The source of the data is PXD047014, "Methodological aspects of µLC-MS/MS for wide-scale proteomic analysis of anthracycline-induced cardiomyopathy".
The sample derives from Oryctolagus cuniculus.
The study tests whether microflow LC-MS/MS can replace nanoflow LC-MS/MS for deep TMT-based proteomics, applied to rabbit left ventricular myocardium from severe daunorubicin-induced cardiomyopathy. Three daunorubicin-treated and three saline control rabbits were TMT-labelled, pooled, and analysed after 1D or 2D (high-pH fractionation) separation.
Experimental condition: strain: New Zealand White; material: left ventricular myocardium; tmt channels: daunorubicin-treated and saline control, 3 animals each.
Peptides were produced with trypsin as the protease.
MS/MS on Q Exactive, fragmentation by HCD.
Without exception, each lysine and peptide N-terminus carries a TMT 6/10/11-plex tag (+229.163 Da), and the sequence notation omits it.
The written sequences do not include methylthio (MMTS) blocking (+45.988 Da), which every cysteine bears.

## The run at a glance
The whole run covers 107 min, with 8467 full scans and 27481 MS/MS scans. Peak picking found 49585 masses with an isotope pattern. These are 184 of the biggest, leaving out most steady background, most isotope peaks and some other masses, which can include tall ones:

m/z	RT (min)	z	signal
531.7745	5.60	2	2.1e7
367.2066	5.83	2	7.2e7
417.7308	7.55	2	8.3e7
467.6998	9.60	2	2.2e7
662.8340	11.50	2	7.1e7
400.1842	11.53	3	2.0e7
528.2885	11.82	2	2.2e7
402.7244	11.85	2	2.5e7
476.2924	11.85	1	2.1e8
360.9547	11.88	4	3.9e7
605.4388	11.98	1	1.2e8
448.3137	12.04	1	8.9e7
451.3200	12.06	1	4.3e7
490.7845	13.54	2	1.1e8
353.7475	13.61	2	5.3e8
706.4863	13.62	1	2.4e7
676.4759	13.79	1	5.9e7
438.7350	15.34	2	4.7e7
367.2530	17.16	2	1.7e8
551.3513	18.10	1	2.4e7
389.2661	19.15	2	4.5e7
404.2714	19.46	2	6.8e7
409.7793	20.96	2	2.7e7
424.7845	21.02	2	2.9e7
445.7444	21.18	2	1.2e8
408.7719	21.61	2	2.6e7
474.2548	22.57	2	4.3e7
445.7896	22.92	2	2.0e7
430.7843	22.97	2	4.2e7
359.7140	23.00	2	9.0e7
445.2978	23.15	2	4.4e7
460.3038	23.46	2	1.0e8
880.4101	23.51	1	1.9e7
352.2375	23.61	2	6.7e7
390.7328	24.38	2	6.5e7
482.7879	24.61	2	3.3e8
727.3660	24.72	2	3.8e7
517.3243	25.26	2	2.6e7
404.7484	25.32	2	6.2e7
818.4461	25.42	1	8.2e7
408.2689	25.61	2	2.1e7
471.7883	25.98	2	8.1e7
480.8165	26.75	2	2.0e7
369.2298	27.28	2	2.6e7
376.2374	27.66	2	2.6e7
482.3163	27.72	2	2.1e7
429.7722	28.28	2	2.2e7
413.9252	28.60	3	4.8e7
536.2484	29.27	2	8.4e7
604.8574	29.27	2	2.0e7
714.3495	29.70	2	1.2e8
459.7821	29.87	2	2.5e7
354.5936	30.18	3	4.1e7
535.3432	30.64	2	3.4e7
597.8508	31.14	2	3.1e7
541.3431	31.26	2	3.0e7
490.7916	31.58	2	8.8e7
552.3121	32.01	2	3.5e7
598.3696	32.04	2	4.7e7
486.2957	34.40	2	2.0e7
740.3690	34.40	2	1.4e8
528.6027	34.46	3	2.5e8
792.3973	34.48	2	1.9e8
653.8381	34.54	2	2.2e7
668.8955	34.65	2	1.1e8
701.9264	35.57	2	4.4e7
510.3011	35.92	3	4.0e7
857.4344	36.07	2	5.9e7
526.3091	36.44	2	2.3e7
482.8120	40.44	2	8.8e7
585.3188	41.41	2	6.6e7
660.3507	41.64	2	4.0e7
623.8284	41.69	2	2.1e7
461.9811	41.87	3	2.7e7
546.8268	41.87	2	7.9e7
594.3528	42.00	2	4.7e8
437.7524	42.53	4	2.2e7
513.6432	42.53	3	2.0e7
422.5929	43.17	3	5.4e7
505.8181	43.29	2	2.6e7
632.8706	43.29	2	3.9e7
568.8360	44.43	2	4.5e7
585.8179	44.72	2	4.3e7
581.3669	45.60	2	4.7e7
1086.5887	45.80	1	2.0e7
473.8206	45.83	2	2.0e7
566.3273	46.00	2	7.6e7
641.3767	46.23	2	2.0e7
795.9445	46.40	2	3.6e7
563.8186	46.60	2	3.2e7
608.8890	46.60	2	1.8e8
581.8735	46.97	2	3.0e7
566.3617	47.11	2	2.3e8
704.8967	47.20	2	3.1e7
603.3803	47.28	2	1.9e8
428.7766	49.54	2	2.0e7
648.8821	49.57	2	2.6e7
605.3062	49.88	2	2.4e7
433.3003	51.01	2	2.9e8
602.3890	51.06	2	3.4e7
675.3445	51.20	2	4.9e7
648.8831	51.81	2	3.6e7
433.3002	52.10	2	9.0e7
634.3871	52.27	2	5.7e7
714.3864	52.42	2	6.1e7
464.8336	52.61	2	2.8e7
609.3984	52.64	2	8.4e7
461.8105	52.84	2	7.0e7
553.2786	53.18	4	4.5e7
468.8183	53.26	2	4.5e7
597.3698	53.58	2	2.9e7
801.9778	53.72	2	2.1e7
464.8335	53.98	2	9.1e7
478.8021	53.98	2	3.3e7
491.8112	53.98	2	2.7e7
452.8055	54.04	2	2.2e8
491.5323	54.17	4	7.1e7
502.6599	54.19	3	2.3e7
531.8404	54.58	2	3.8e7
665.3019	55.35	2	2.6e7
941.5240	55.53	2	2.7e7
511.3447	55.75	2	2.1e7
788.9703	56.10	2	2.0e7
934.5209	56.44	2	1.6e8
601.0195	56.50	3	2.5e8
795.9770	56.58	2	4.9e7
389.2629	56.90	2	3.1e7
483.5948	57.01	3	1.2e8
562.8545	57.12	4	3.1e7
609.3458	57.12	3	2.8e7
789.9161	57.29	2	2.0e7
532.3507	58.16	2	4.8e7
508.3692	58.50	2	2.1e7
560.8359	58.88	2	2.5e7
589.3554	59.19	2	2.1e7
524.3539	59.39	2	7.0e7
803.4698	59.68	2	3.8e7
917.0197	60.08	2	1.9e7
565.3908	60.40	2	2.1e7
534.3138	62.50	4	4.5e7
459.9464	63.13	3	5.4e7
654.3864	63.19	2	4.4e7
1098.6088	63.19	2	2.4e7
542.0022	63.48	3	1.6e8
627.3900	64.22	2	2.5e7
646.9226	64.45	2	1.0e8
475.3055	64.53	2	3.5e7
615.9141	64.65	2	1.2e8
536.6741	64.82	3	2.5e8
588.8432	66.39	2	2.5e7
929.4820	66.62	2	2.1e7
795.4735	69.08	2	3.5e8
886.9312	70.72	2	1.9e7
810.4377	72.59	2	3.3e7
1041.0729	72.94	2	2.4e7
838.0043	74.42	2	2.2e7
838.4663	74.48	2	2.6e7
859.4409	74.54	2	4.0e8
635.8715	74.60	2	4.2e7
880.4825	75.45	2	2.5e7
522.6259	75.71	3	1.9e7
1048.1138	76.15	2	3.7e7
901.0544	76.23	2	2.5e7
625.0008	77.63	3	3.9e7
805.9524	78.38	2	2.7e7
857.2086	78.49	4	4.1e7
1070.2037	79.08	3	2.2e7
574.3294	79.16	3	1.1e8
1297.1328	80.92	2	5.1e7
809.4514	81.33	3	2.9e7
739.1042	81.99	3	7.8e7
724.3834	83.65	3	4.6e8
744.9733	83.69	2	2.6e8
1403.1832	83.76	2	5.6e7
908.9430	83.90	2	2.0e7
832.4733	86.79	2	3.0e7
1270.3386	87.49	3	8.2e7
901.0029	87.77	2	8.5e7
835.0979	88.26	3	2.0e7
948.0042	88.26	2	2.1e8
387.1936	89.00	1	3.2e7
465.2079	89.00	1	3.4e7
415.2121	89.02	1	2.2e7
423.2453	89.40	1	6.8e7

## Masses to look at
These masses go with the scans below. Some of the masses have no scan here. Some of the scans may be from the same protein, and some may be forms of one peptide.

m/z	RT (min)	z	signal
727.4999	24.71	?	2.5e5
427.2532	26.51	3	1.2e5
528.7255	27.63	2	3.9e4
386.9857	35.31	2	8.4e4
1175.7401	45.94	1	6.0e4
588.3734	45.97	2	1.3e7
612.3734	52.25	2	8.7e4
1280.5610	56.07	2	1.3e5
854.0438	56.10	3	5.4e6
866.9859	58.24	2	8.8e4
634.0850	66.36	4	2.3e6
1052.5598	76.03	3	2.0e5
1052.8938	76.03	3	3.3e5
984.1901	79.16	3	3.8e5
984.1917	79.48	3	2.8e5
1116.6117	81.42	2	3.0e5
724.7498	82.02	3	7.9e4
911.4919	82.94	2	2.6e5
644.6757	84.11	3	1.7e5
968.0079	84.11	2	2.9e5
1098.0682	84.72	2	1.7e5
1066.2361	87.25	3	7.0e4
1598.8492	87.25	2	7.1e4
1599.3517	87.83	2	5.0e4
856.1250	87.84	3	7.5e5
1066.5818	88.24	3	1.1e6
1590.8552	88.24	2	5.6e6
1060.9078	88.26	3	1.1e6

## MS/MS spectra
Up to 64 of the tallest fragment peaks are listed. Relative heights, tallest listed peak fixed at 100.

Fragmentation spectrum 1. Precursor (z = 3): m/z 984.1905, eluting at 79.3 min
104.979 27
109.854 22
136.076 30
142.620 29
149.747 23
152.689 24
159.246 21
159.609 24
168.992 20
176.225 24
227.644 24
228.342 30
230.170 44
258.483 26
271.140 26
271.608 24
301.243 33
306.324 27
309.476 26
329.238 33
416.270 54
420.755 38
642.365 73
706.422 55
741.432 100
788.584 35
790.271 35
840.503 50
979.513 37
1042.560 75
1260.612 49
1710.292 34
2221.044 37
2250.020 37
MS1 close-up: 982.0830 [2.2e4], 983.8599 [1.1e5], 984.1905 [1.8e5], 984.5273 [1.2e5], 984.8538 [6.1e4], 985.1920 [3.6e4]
Labelled peaks: 706.422 y6, 979.513 y9, 329.238 b1, 416.270 b2, 642.365 b4, 741.432 b5, 840.503 b6, 1042.560 b8, 301.243 a1, 271.140 int(VGN), 136.076 immonium Y, 230.170 cleaved tag
Top hit: VSPEVVDSVVVGNVM[Oxidation]QSSADAIYLAR (very likely, 90%)
Protein: Acetyl-CoA acyltransferase 2 (ACAA2, A0A5F9C1N1)

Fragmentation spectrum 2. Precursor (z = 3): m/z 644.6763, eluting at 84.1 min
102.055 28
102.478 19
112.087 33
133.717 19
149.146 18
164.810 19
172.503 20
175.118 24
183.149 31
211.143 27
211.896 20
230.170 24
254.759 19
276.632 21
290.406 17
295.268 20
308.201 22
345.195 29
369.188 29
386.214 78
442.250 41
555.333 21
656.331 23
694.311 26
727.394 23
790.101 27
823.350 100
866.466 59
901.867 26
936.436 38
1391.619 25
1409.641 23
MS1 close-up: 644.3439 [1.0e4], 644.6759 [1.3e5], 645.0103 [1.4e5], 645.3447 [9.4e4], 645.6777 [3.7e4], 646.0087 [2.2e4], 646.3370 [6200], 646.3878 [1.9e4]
Labelled peaks: 175.118 y1, 386.214 y4, 442.250 y8(2+), 555.333 y10(2+), 345.195 b1, 694.311 b4, 823.350 b5, 936.436 b6, 369.188 y4-NH3, 656.331 y6-NH3, 866.466 y8-NH3, 183.149 int(LP-CO), 211.143 int(LP), 102.055 immonium E, 112.087 immonium R-NH3, 230.170 cleaved tag
Top hit: DVCTELLPLMRPGGR (very likely, 95%)
Protein: Carbonyl reductase [NADPH] 1 (CBR1, P47844)

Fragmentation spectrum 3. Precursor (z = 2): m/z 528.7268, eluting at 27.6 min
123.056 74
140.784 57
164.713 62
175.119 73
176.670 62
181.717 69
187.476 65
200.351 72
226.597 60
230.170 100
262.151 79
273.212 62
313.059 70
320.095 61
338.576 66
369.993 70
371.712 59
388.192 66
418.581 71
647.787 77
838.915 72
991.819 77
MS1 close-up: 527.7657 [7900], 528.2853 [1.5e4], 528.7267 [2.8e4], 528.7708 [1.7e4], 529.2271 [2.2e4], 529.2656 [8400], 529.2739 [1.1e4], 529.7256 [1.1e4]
Labelled peaks: no ion series assigned
Top hit: unassigned

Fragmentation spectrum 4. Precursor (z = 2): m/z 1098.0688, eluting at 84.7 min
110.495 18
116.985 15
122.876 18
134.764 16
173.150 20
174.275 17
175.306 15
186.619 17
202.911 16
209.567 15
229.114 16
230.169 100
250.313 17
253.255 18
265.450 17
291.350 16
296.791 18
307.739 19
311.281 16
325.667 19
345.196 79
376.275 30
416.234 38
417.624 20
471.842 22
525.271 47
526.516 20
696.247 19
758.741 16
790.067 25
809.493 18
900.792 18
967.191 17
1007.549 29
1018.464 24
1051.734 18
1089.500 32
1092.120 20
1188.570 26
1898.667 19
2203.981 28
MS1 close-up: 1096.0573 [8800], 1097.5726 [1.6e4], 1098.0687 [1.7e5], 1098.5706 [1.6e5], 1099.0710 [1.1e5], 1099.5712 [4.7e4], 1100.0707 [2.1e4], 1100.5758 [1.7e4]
Labelled peaks: 376.275 y1, 525.271 y2, 1007.549 y7, 345.196 b1, 416.234 b2, 1018.464 b8, 1089.500 b9, 1188.570 b10, 230.169 cleaved tag
Top hit: DAPEGGFDAVLQAAVCK (very likely, 90%)
Protein: Integrin beta (ITGB5, G1T7R4)

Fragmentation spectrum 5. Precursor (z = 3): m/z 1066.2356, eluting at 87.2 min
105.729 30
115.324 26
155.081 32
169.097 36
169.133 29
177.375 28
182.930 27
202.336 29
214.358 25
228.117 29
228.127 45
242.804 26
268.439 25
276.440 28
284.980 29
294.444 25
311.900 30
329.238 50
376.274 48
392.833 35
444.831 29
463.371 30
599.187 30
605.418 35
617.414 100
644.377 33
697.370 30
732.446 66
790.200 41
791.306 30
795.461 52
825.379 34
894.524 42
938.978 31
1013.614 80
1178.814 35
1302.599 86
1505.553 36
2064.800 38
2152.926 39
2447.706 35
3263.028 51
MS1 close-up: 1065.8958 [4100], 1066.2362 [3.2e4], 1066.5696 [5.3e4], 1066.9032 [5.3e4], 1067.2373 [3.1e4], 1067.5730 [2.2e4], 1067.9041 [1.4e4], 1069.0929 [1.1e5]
Labelled peaks: 376.274 y1, 617.414 y4, 732.446 y5, 1013.614 y8, 329.238 b1, 795.461 b5, 894.524 b6, 1302.599 b10
Top hit: VVGYFVSGCDPTIM[Oxidation]GIGPVPAIN[Deamidated]GALK (very likely, 90%)
Protein: Acetyl-CoA acyltransferase 2 (ACAA2, A0A5F9C1N1)

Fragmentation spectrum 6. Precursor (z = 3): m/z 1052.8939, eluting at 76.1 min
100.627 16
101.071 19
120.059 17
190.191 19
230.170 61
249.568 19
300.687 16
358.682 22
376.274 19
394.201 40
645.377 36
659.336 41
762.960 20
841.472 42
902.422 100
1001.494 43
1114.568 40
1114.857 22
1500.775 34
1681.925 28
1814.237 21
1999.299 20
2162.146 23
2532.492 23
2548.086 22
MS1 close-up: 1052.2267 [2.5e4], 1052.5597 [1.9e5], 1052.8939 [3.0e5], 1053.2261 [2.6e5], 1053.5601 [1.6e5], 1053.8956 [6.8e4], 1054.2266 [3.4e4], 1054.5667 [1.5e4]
Labelled peaks: 376.274 y1, 645.377 y4, 1681.925 y13, 841.472 y13(2+), 659.336 b5, 902.422 b8, 1001.494 b9, 1114.568 b10, 101.071 immonium Q, 230.170 cleaved tag
Top hit: GSGPMGADVIQMTPQEVTVNLRPGDK via the M+1 peak (very likely, 90%)
Protein: Integrin beta (ITGB5, G1T7R4)

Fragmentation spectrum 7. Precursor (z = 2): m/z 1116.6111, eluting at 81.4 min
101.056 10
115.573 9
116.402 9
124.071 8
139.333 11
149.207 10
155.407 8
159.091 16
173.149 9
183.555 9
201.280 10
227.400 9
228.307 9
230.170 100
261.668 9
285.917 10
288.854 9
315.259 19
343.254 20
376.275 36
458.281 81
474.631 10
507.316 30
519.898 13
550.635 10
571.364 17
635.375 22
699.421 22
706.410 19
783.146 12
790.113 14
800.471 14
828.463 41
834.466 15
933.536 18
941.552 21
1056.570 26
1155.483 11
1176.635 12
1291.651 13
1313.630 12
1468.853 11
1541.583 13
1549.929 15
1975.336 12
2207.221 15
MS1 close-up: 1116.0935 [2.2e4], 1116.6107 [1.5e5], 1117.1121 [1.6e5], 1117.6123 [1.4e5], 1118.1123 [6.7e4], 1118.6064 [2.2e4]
Labelled peaks: 376.275 y1, 507.316 y2, 635.375 y3, 706.410 y4, 834.466 y5, 933.536 y6, 1176.635 y8, 1291.651 y9, 343.254 b1, 458.281 b2, 571.364 b3, 699.421 b4, 828.463 b5, 941.552 b6, 1056.570 b7, 315.259 a1, 800.471 a5, 159.091 immonium W, 230.170 cleaved tag
Top hit: LDLQELN[Deamidated]GWVQAQMK (very likely, 90%)
Protein: Serpin family F member 1 (SERPINF1, G1SCK5)

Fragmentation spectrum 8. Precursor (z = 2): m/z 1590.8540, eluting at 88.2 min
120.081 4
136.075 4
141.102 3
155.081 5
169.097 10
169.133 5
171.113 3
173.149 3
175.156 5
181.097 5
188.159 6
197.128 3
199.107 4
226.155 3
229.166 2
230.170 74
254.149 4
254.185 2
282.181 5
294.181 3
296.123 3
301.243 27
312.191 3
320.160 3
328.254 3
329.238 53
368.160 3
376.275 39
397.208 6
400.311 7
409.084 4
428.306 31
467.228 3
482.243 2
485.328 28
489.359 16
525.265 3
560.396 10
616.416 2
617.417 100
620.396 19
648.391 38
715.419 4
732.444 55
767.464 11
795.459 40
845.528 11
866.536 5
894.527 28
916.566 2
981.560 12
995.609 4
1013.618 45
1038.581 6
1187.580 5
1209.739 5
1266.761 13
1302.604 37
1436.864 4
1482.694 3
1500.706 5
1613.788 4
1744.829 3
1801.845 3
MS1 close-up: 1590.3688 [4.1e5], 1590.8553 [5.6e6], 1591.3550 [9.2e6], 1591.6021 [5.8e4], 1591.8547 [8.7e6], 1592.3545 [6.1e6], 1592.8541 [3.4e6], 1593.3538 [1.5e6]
Against scan 5, this peptide measures about 15.99 Da lighter. Recurring here: that scan's b1, b5, b6, b10, y1, y4, y5 and y8.
Labelled peaks: 376.275 y1, 489.359 y2, 560.396 y3, 617.417 y4, 732.444 y5, 845.528 y6, 916.566 y7, 1013.618 y8, 1209.739 y10, 1266.761 y11, 1436.864 y13, 329.238 b1, 428.306 b2, 485.328 b3, 648.391 b4, 795.459 b5, 894.527 b6, 981.560 b7, 1038.581 b8, 1187.580 b9, 1302.604 b10, 1500.706 b12, 1613.788 b13, 1744.829 b14, 1801.845 b15, 715.419 y5-NH3, 1482.694 b12-H2O, 301.243 a1, 400.311 a2, 620.396 a4, 767.464 a5, 866.536 a6, 141.102 int(PA-CO), 155.081 int(GP), 169.097 int(PA), 169.133 int(PV-CO), 171.113 int(GI), 181.097 int(PT-H2O), 197.128 int(PV), 199.107 int(PT), 254.149 int(GPV), 282.181 int(PAI), 294.181 int(PVP), 312.191 int(PTI), 320.160 int(VGY), 368.160 int(GYF), 397.208 int(PAIN[Deamidated]), 409.084 int(SGCD), 467.228 int(VGYF), 525.265 int(PAIN[Deamidated]GA), 120.081 immonium F, 136.075 immonium Y, 230.170 cleaved tag
Top hit: VVGYFVSGCDPTIMGIGPVPAIN[Deamidated]GALK (near certain, 99%)
Protein: Acetyl-CoA acyltransferase 2 (ACAA2, A0A5F9C1N1)

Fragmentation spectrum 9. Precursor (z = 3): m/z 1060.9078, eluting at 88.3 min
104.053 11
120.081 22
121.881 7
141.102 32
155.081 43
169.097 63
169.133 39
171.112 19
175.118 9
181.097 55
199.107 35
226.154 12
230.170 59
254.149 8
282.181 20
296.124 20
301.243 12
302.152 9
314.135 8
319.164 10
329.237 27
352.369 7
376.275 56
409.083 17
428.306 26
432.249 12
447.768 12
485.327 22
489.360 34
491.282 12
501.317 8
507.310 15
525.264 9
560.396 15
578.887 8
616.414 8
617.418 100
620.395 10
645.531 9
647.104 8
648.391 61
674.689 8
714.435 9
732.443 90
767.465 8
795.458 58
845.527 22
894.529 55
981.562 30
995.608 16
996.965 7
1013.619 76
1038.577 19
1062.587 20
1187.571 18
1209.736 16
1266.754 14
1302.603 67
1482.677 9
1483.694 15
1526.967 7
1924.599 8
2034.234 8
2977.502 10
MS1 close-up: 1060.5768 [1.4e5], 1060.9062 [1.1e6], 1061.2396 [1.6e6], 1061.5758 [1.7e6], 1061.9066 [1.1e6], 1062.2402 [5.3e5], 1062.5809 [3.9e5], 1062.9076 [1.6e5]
Same neutral mass as scan 8, at another charge and at about the same time. Recurring here: that scan's y2, y3, y4, y5, y6, y8, y10 and y11.
Labelled peaks: 376.275 y1, 489.360 y2, 560.396 y3, 617.418 y4, 732.443 y5, 845.527 y6, 1013.619 y8, 507.310 y8(2+), 1209.736 y10, 1266.754 y11, 329.237 b1, 428.306 b2, 485.327 b3, 648.391 b4, 795.458 b5, 894.529 b6, 981.562 b7, 1038.577 b8, 1187.571 b9, 1302.603 b10, 301.243 a1, 620.395 a4, 767.465 a5, 141.102 int(PA-CO), 155.081 int(GP), 169.097 int(PA), 171.112 int(GI), 181.097 int(PT-H2O), 199.107 int(PT), 254.149 int(GPV), 282.181 int(PAI), 296.124 int(DPT-H2O), 302.152 int(IMG), 314.135 int(DPT), 409.083 int(SGCD), 525.264 int(PAIN[Deamidated]GA), 104.053 immonium M, 120.081 immonium F, 230.170 cleaved tag
Top hit: VVGYFVSGCDPTIMGIGPVPAIN[Deamidated]GALK (near certain, 99%)
Protein: Acetyl-CoA acyltransferase 2 (ACAA2, A0A5F9C1N1)

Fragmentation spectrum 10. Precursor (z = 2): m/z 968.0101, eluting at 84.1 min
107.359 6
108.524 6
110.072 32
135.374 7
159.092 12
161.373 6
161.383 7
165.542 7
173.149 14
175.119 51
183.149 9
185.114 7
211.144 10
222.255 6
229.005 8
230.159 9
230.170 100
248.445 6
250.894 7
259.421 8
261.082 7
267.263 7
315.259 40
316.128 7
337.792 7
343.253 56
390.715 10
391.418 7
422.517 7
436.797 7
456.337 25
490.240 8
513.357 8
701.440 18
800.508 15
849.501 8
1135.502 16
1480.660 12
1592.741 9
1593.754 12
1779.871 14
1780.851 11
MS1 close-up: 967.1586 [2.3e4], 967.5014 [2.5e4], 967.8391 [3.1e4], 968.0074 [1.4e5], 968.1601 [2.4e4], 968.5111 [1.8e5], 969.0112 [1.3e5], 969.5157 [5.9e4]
Labelled peaks: 175.119 y1, 490.240 y3, 1135.502 y9, 1592.741 y14, 343.253 b1, 456.337 b2, 513.357 b3, 701.440 b5, 800.508 b6, 315.259 a1, 183.149 int(PL-CO), 211.144 int(PL), 316.128 int(WE), 159.092 immonium W, 230.170 cleaved tag, 1593.754 y14 M+1
Top hit: LLGSTVPLCSAQWER (likely, 75%)
Protein: Carnitine O-palmitoyltransferase 1, muscle isoform (U3KM51), if the peptide is right

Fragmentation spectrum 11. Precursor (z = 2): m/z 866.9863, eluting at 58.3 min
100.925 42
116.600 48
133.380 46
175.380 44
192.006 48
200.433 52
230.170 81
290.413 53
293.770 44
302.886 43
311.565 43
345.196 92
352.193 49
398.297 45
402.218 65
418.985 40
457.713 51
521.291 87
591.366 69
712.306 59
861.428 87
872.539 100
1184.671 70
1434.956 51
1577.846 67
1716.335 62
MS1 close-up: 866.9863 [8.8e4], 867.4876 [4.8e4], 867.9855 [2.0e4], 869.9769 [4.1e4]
Labelled peaks: 591.366 y3, 872.539 y6, 1184.671 y10, 345.196 b1, 402.218 b2, 861.428 b7, 521.291 a3, 230.170 cleaved tag
Top hit: DGFPSGAPALNTK (likely, 75%)
Protein: Serine/threonine-protein kinase PAK 2 (PAK2, Q29502), if the peptide is right

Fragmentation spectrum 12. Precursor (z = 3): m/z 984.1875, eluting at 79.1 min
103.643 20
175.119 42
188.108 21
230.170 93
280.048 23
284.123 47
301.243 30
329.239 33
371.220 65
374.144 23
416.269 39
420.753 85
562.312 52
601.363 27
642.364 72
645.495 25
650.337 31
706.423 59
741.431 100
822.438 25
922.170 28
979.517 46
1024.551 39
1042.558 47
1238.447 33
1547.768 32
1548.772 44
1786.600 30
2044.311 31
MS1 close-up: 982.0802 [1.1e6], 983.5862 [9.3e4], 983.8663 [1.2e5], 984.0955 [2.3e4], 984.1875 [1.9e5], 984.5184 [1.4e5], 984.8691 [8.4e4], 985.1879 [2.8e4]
The same precursor as scan 1 and at about the same time. Shared peaks include that scan's b1, b2, b4, b5, b8, y6 and y9.
Labelled peaks: 175.119 y1, 706.423 y6, 979.517 y9, 329.239 b1, 416.269 b2, 642.364 b4, 741.431 b5, 1042.558 b8, 1547.768 y15-CH4SO, 1024.551 b8-H2O, 301.243 a1, 230.170 cleaved tag, 1548.772 y15-CH4SO M+1
Top hit: VSPEVVDSVVVGNVM[Oxidation]QSSADAIYLAR (very likely, 90%)
Protein: Acetyl-CoA acyltransferase 2 (ACAA2, A0A5F9C1N1)

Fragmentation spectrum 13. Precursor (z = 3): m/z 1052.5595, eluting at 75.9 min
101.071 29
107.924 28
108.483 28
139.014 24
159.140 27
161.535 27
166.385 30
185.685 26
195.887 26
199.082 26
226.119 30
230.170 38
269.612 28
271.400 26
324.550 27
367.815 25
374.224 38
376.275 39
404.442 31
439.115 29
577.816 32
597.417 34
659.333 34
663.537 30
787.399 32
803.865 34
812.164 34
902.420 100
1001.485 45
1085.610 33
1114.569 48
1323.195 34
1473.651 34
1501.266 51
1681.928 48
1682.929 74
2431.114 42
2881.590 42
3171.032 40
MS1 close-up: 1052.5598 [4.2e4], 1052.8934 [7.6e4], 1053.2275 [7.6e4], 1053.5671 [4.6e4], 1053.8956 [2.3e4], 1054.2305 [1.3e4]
Labelled peaks: 376.275 y1, 1681.928 y13, 374.224 b2, 659.333 b5, 787.399 b7, 902.420 b8, 1001.485 b9, 1114.569 b10, 101.071 immonium Q, 230.170 cleaved tag, 1682.929 y13 M+1
Top hit: GSGPMGADVIQMTPQEVTVNLRPGDK (very likely, 90%)
Protein: Integrin beta (ITGB5, G1T7R4)

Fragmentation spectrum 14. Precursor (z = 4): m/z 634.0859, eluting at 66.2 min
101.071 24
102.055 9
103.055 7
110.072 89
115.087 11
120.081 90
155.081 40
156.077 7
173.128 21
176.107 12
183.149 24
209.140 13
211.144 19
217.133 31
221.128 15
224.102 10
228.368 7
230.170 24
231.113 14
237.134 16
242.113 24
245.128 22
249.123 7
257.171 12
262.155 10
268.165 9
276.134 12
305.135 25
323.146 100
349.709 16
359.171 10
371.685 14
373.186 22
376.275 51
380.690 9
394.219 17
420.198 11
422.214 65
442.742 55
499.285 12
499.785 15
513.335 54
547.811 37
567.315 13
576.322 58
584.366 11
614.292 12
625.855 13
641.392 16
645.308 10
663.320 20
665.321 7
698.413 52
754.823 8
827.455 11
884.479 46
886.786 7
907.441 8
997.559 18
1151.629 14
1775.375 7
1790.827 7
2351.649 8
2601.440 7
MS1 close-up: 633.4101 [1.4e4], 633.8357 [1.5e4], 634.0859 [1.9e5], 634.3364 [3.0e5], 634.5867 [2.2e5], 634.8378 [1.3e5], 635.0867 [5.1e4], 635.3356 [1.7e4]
Labelled peaks: no ion series assigned
Top hit: none found

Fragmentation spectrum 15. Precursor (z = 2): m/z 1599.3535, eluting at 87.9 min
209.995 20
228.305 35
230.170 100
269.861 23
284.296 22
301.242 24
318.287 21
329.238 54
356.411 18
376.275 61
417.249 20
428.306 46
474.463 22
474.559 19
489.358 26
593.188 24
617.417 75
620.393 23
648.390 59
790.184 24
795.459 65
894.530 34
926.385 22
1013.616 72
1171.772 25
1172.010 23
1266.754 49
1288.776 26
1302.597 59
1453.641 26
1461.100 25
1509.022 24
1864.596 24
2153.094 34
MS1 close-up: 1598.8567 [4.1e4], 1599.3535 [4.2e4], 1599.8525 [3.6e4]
Labelled peaks: 376.275 y1, 489.358 y2, 617.417 y4, 1013.616 y8, 1266.754 y11, 329.238 b1, 428.306 b2, 648.390 b4, 795.459 b5, 894.530 b6, 1302.597 b10, 301.242 a1, 620.393 a4, 230.170 cleaved tag
Top hit: VVGYFVSGCDPTIM[Oxidation]GIGPVPAIN[Deamidated]GALK via the M+1 peak (very likely, 90%)
Protein: Acetyl-CoA acyltransferase 2 (ACAA2, A0A5F9C1N1)

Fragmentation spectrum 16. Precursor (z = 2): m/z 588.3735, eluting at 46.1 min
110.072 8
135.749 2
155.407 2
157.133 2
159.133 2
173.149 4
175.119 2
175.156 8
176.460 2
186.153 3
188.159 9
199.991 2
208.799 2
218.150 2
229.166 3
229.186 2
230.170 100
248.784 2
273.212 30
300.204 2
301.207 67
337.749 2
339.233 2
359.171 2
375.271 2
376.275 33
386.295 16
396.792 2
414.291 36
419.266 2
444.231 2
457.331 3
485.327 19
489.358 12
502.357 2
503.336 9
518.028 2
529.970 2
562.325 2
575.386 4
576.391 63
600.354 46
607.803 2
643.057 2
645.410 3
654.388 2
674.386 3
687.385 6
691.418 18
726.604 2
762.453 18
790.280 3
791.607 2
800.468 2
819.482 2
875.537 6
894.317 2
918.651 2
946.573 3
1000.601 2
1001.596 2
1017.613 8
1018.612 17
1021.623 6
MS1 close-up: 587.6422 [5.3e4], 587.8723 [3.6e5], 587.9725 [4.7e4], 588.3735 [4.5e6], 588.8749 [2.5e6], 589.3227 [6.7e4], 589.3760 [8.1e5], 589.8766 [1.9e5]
Labelled peaks: 376.275 y1, 489.358 y2, 576.391 y3, 691.418 y4, 762.453 y5, 875.537 y6, 301.207 b1, 414.291 b2, 485.327 b3, 600.354 b4, 687.385 b5, 800.468 b6, 674.386 y4-NH3, 273.212 a1, 386.295 a2, 457.331 a3, 230.170 cleaved tag
Top hit: AIAN[Deamidated]SLK (near certain, 99%)
Protein: ATP synthase peripheral stalk subunit d (ATP5PD, G1T9N2)

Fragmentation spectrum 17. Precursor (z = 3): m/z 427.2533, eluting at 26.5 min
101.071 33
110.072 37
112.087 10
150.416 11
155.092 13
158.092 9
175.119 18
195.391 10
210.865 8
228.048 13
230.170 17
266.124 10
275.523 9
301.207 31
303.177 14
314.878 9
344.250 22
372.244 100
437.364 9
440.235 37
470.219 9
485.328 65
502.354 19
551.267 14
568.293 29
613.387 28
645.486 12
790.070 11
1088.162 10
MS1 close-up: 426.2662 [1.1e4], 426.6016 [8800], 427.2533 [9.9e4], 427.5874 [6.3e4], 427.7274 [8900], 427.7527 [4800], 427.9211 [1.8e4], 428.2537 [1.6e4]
Labelled peaks: 175.119 y1, 303.177 y2, 440.235 y3, 568.293 y4, 301.207 b1, 372.244 b2, 485.328 b3, 613.387 b4, 158.092 y1-NH3, 551.267 y4-NH3, 344.250 a2, 266.124 int(QH), 101.071 immonium Q, 110.072 immonium H, 112.087 immonium R-NH3, 230.170 cleaved tag
Top hit: AALQVQHQR (near certain, 99%)
Protein: Pleckstrin homology domain-containing family M member 2 (PLEKHM2, G1SM26)

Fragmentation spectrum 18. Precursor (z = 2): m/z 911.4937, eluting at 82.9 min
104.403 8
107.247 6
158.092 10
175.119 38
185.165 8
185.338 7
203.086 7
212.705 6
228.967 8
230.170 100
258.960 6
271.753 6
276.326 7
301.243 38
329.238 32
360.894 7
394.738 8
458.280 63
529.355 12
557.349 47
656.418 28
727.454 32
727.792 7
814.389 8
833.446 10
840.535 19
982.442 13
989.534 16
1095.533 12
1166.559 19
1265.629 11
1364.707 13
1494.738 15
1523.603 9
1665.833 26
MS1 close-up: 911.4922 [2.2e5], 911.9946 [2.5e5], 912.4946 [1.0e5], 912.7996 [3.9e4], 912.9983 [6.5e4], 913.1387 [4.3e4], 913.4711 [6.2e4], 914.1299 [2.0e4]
Labelled peaks: 175.119 y1, 833.446 y9, 982.442 y10, 1095.533 y11, 1166.559 y12, 1265.629 y13, 1364.707 y14, 329.238 b1, 458.280 b2, 557.349 b3, 656.418 b4, 727.454 b5, 840.535 b6, 989.534 b7, 158.092 y1-NH3, 301.243 a1, 529.355 a3, 230.170 cleaved tag
Top hit: VEVVALCAGSGSSVLR (near certain, 99%)
Protein: NIF3-like protein 1 (NIF3L1, G1SZS0)

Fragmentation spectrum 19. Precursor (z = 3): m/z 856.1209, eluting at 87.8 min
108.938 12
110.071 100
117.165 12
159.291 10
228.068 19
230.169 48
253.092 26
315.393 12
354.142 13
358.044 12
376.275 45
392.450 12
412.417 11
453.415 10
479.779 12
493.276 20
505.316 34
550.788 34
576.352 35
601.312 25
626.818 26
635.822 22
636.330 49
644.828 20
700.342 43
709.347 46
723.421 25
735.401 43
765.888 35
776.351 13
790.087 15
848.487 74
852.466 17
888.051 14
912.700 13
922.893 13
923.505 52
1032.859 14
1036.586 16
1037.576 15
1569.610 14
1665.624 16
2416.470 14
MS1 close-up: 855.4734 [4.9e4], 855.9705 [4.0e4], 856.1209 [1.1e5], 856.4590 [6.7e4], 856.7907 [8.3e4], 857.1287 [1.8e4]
Labelled peaks: 376.275 y1, 505.316 y2, 576.352 y3, 723.421 y4, 852.466 y5, 923.505 y6, 1036.586 y7, 636.330 b3, 735.401 b4, 848.487 b5, 493.276 b6(2+), 550.788 b7(2+), 601.312 b8(2+), 644.828 b9(2+), 709.347 b10(2+), 765.888 b11(2+), 635.822 b9-H2O(2+), 700.342 b10-H2O(2+), 253.092 int(HD), 354.142 int(HDT), 110.071 immonium H, 230.169 cleaved tag
Top hit: YGWVLHDTSELIAEFAEK (very likely, 90%)
Protein: Uncharacterized protein (LOC100344979, G1U612)

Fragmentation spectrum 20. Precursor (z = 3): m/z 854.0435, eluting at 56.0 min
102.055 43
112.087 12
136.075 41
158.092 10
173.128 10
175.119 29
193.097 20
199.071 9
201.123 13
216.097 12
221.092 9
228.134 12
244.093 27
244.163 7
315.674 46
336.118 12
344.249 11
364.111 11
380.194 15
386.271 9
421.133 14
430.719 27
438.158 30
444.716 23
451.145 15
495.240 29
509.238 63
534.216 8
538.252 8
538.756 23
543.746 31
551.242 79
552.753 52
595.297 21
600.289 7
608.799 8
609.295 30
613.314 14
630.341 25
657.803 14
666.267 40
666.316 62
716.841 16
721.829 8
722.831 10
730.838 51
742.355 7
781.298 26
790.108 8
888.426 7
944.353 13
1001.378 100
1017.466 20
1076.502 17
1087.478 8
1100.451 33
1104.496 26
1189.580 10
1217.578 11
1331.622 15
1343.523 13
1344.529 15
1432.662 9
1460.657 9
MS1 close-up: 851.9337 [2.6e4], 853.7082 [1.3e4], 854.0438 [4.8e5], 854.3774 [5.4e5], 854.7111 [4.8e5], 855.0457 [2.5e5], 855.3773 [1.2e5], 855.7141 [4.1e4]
Labelled peaks: 175.119 y1, 438.158 y4, 551.242 y5, 666.267 y6, 781.298 y7, 944.353 y8, 1001.378 y9, 1100.451 y10, 1343.523 y12, 386.271 b1, 630.341 b3, 315.674 b3(2+), 380.194 b4(2+), 888.426 b5, 444.716 b5(2+), 1017.466 b6, 509.238 b6(2+), 1104.496 b7, 552.753 b7(2+), 1217.578 b8, 609.295 b8(2+), 1331.622 b9, 666.316 b9(2+), 1460.657 b10, 730.838 b10(2+), 158.092 y1-NH3, 364.111 y3-NH3, 421.133 y4-NH3, 534.216 y5-NH3, 613.314 b3-NH3, 742.355 b4-NH3, 1087.478 b7-NH3, 543.746 b7-H2O(2+), 600.289 b8-H2O(2+), 657.803 b9-NH3(2+), 721.829 b10-H2O(2+), 1076.502 a7, 1189.580 a8, 173.128 int(SL-CO), 193.097 int(GY-CO), 201.123 int(SL), 216.097 int(NE-CO), 221.092 int(GY), 228.134 int(LN), 244.093 int(NE), 336.118 int(GYD), 451.145 int(GYDD), 102.055 immonium E, 112.087 immonium R-NH3, 136.075 immonium Y, 1344.529 y12 M+1
Top hit: REDEEESLNEVGYDDIGGCR (near certain, 99%)
Protein: Transitional endoplasmic reticulum ATPase (VCP, G1SR03)

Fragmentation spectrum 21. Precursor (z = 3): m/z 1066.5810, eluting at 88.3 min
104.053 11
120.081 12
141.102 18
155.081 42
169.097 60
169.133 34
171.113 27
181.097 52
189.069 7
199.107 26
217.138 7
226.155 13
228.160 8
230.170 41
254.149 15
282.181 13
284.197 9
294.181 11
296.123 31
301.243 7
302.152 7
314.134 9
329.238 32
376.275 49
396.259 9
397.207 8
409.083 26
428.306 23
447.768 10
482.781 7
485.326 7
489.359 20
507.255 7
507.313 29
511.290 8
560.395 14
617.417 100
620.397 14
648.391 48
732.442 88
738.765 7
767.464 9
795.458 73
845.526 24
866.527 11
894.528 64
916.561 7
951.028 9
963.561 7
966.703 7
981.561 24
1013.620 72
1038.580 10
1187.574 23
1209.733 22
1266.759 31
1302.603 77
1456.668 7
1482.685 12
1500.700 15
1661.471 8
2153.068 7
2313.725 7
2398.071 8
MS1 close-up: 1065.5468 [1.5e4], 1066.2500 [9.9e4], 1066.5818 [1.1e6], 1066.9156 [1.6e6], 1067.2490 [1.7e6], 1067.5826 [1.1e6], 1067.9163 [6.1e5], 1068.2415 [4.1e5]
Labelled peaks: 376.275 y1, 489.359 y2, 560.395 y3, 617.417 y4, 732.442 y5, 845.526 y6, 916.561 y7, 1013.620 y8, 507.313 y8(2+), 1209.733 y10, 1266.759 y11, 329.238 b1, 428.306 b2, 485.326 b3, 648.391 b4, 795.458 b5, 894.528 b6, 981.561 b7, 1038.580 b8, 1187.574 b9, 1302.603 b10, 1500.700 b12, 1482.685 b12-H2O, 301.243 a1, 620.397 a4, 767.464 a5, 866.527 a6, 141.102 int(PA-CO), 155.081 int(GP), 169.097 int(PA), 171.113 int(GI), 181.097 int(PT-H2O), 199.107 int(PT), 254.149 int(GPV), 282.181 int(PAI), 294.181 int(PVP), 296.123 int(DPT-H2O), 314.134 int(DPT), 397.207 int(PAIN[Deamidated]), 409.083 int(SGCD), 104.053 immonium M, 120.081 immonium F, 230.170 cleaved tag
Top hit: VVGYFVSGCDPTIM[Oxidation]GIGPVPAIN[Deamidated]GALK via the M+1 peak (very likely, 90%)
Protein: Acetyl-CoA acyltransferase 2 (ACAA2, A0A5F9C1N1)

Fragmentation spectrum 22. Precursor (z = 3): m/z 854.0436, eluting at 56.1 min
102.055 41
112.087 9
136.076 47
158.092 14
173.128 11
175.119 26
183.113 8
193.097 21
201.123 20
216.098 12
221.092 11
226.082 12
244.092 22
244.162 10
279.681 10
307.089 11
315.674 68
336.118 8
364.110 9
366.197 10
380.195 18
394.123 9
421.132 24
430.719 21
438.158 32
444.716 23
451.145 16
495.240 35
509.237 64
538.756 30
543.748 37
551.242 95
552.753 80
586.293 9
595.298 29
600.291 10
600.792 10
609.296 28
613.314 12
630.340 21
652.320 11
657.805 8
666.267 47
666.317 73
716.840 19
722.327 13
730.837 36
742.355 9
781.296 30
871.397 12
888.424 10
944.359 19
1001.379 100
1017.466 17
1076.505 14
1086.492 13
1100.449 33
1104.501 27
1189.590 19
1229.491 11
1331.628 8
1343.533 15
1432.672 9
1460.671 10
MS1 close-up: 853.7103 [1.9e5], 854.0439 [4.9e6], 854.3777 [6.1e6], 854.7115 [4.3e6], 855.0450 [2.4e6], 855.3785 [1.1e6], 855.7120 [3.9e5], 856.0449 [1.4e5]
The same precursor as scan 20 and at about the same time. The peaks in common include that scan's y4, y5, y6, y7, y8, y9, y10 and y12.
Labelled peaks: 175.119 y1, 438.158 y4, 551.242 y5, 666.267 y6, 781.296 y7, 944.359 y8, 1001.379 y9, 1100.449 y10, 1229.491 y11, 1343.533 y12, 630.340 b3, 315.674 b3(2+), 380.195 b4(2+), 888.424 b5, 444.716 b5(2+), 1017.466 b6, 509.237 b6(2+), 1104.501 b7, 552.753 b7(2+), 609.296 b8(2+), 1331.628 b9, 666.317 b9(2+), 1460.671 b10, 730.837 b10(2+), 158.092 y1-NH3, 307.089 y2-NH3, 364.110 y3-NH3, 421.132 y4-NH3, 613.314 b3-NH3, 742.355 b4-NH3, 871.397 b5-NH3, 1086.492 b7-H2O, 543.748 b7-H2O(2+), 600.291 b8-H2O(2+), 657.805 b9-NH3(2+), 722.327 b10-NH3(2+), 1076.505 a7, 1432.672 a10, 173.128 int(SL-CO), 183.113 int(SL-H2O), 193.097 int(GY-CO), 201.123 int(SL), 216.098 int(NE-CO), 221.092 int(GY), 226.082 int(NE-H2O), 244.092 int(NE), 336.118 int(GYD), 394.123 int(YDD), 451.145 int(GYDD), 102.055 immonium E, 112.087 immonium R-NH3, 136.076 immonium Y, 600.792 b8-H2O(2+) M+1
Top hit: REDEEESLNEVGYDDIGGCR (near certain, 99%)
Protein: Transitional endoplasmic reticulum ATPase (VCP, G1SR03)

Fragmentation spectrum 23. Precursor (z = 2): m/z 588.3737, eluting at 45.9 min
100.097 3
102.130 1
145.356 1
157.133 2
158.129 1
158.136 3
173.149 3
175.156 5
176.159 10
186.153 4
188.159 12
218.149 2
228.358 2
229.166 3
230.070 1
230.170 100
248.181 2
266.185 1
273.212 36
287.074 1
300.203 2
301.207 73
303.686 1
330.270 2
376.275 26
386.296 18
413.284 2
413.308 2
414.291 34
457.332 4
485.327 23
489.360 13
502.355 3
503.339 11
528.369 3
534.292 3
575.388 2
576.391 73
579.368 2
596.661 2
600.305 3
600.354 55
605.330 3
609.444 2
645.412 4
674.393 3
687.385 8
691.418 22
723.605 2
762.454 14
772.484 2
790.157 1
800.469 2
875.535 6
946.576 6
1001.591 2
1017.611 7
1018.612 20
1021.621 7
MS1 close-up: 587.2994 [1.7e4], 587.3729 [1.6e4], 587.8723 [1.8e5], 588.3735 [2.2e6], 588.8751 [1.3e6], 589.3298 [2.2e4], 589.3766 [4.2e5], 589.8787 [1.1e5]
Same precursor as scan 16 and at about the same time. Shared peaks include scan 16's b5, b6, y1, y2, y3, y4, y5 and y6.
Labelled peaks: 376.275 y1, 489.360 y2, 576.391 y3, 691.418 y4, 762.454 y5, 875.535 y6, 301.207 b1, 414.291 b2, 485.327 b3, 600.354 b4, 687.385 b5, 800.469 b6, 674.393 y4-NH3, 273.212 a1, 386.296 a2, 457.332 a3, 579.368 parent-H2O(2+), 230.170 cleaved tag
Top hit: AIAN[Deamidated]SLK (near certain, 99%)
Protein: ATP synthase peripheral stalk subunit d (ATP5PD, G1T9N2)

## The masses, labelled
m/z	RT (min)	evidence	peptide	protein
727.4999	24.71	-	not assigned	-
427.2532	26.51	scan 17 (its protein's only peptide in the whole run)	AALQVQHQR	PLEKHM2 (rests on one peptide)
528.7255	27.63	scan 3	not assigned	-
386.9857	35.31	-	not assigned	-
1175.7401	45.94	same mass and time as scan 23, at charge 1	AIAN[Deamidated]SLK	ATP5PD
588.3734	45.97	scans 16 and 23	AIAN[Deamidated]SLK	ATP5PD
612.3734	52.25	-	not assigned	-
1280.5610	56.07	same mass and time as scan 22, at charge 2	REDEEESLNEVGYDDIGGCR	VCP
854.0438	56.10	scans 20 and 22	REDEEESLNEVGYDDIGGCR	VCP
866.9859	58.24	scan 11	DGFPSGAPALNTK (uncertain)	PAK2, if the peptide is right
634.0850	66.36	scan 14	not assigned	-
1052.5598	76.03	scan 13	GSGPMGADVIQMTPQEVTVNLRPGDK	ITGB5
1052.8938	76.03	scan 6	GSGPMGADVIQMTPQEVTVNLRPGDK via the M+1 peak	ITGB5
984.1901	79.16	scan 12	VSPEVVDSVVVGNVM[Oxidation]QSSADAIYLAR	ACAA2
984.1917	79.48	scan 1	VSPEVVDSVVVGNVM[Oxidation]QSSADAIYLAR	ACAA2
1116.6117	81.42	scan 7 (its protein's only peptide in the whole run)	LDLQELN[Deamidated]GWVQAQMK	SERPINF1 (rests on one peptide)
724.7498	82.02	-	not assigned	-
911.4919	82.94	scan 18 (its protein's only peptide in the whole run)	VEVVALCAGSGSSVLR	NIF3L1 (rests on one peptide)
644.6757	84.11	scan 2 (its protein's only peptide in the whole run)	DVCTELLPLMRPGGR	CBR1 (rests on one peptide)
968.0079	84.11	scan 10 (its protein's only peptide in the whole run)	LLGSTVPLCSAQWER (uncertain)	Carnitine O-palmitoyltransferase 1, muscle isoform (U3KM51), if the peptide is right (rests on one peptide)
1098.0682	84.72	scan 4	DAPEGGFDAVLQAAVCK	ITGB5
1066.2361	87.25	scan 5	VVGYFVSGCDPTIM[Oxidation]GIGPVPAIN[Deamidated]GALK	ACAA2
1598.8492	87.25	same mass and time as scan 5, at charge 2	VVGYFVSGCDPTIM[Oxidation]GIGPVPAIN[Deamidated]GALK	ACAA2
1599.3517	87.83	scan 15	VVGYFVSGCDPTIM[Oxidation]GIGPVPAIN[Deamidated]GALK via the M+1 peak	ACAA2
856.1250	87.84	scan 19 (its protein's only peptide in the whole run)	YGWVLHDTSELIAEFAEK	Uncharacterized protein (G1U612) (rests on one peptide)
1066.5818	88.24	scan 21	VVGYFVSGCDPTIM[Oxidation]GIGPVPAIN[Deamidated]GALK via the M+1 peak	ACAA2
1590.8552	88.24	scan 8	VVGYFVSGCDPTIMGIGPVPAIN[Deamidated]GALK	ACAA2
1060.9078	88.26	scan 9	VVGYFVSGCDPTIMGIGPVPAIN[Deamidated]GALK	ACAA2

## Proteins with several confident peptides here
- Scans 1, 5, 8, 9, 12, 15 and 21: 2 peptides of Acetyl-CoA acyltransferase 2 (ACAA2, A0A5F9C1N1). These scans cover residues 46-71 and 279-305 of its 397 residues.
- Scans 4, 6 and 13: 2 peptides of Integrin beta (ITGB5, G1T7R4). These scans cover residues 98-123 and 244-260 of its 799 residues.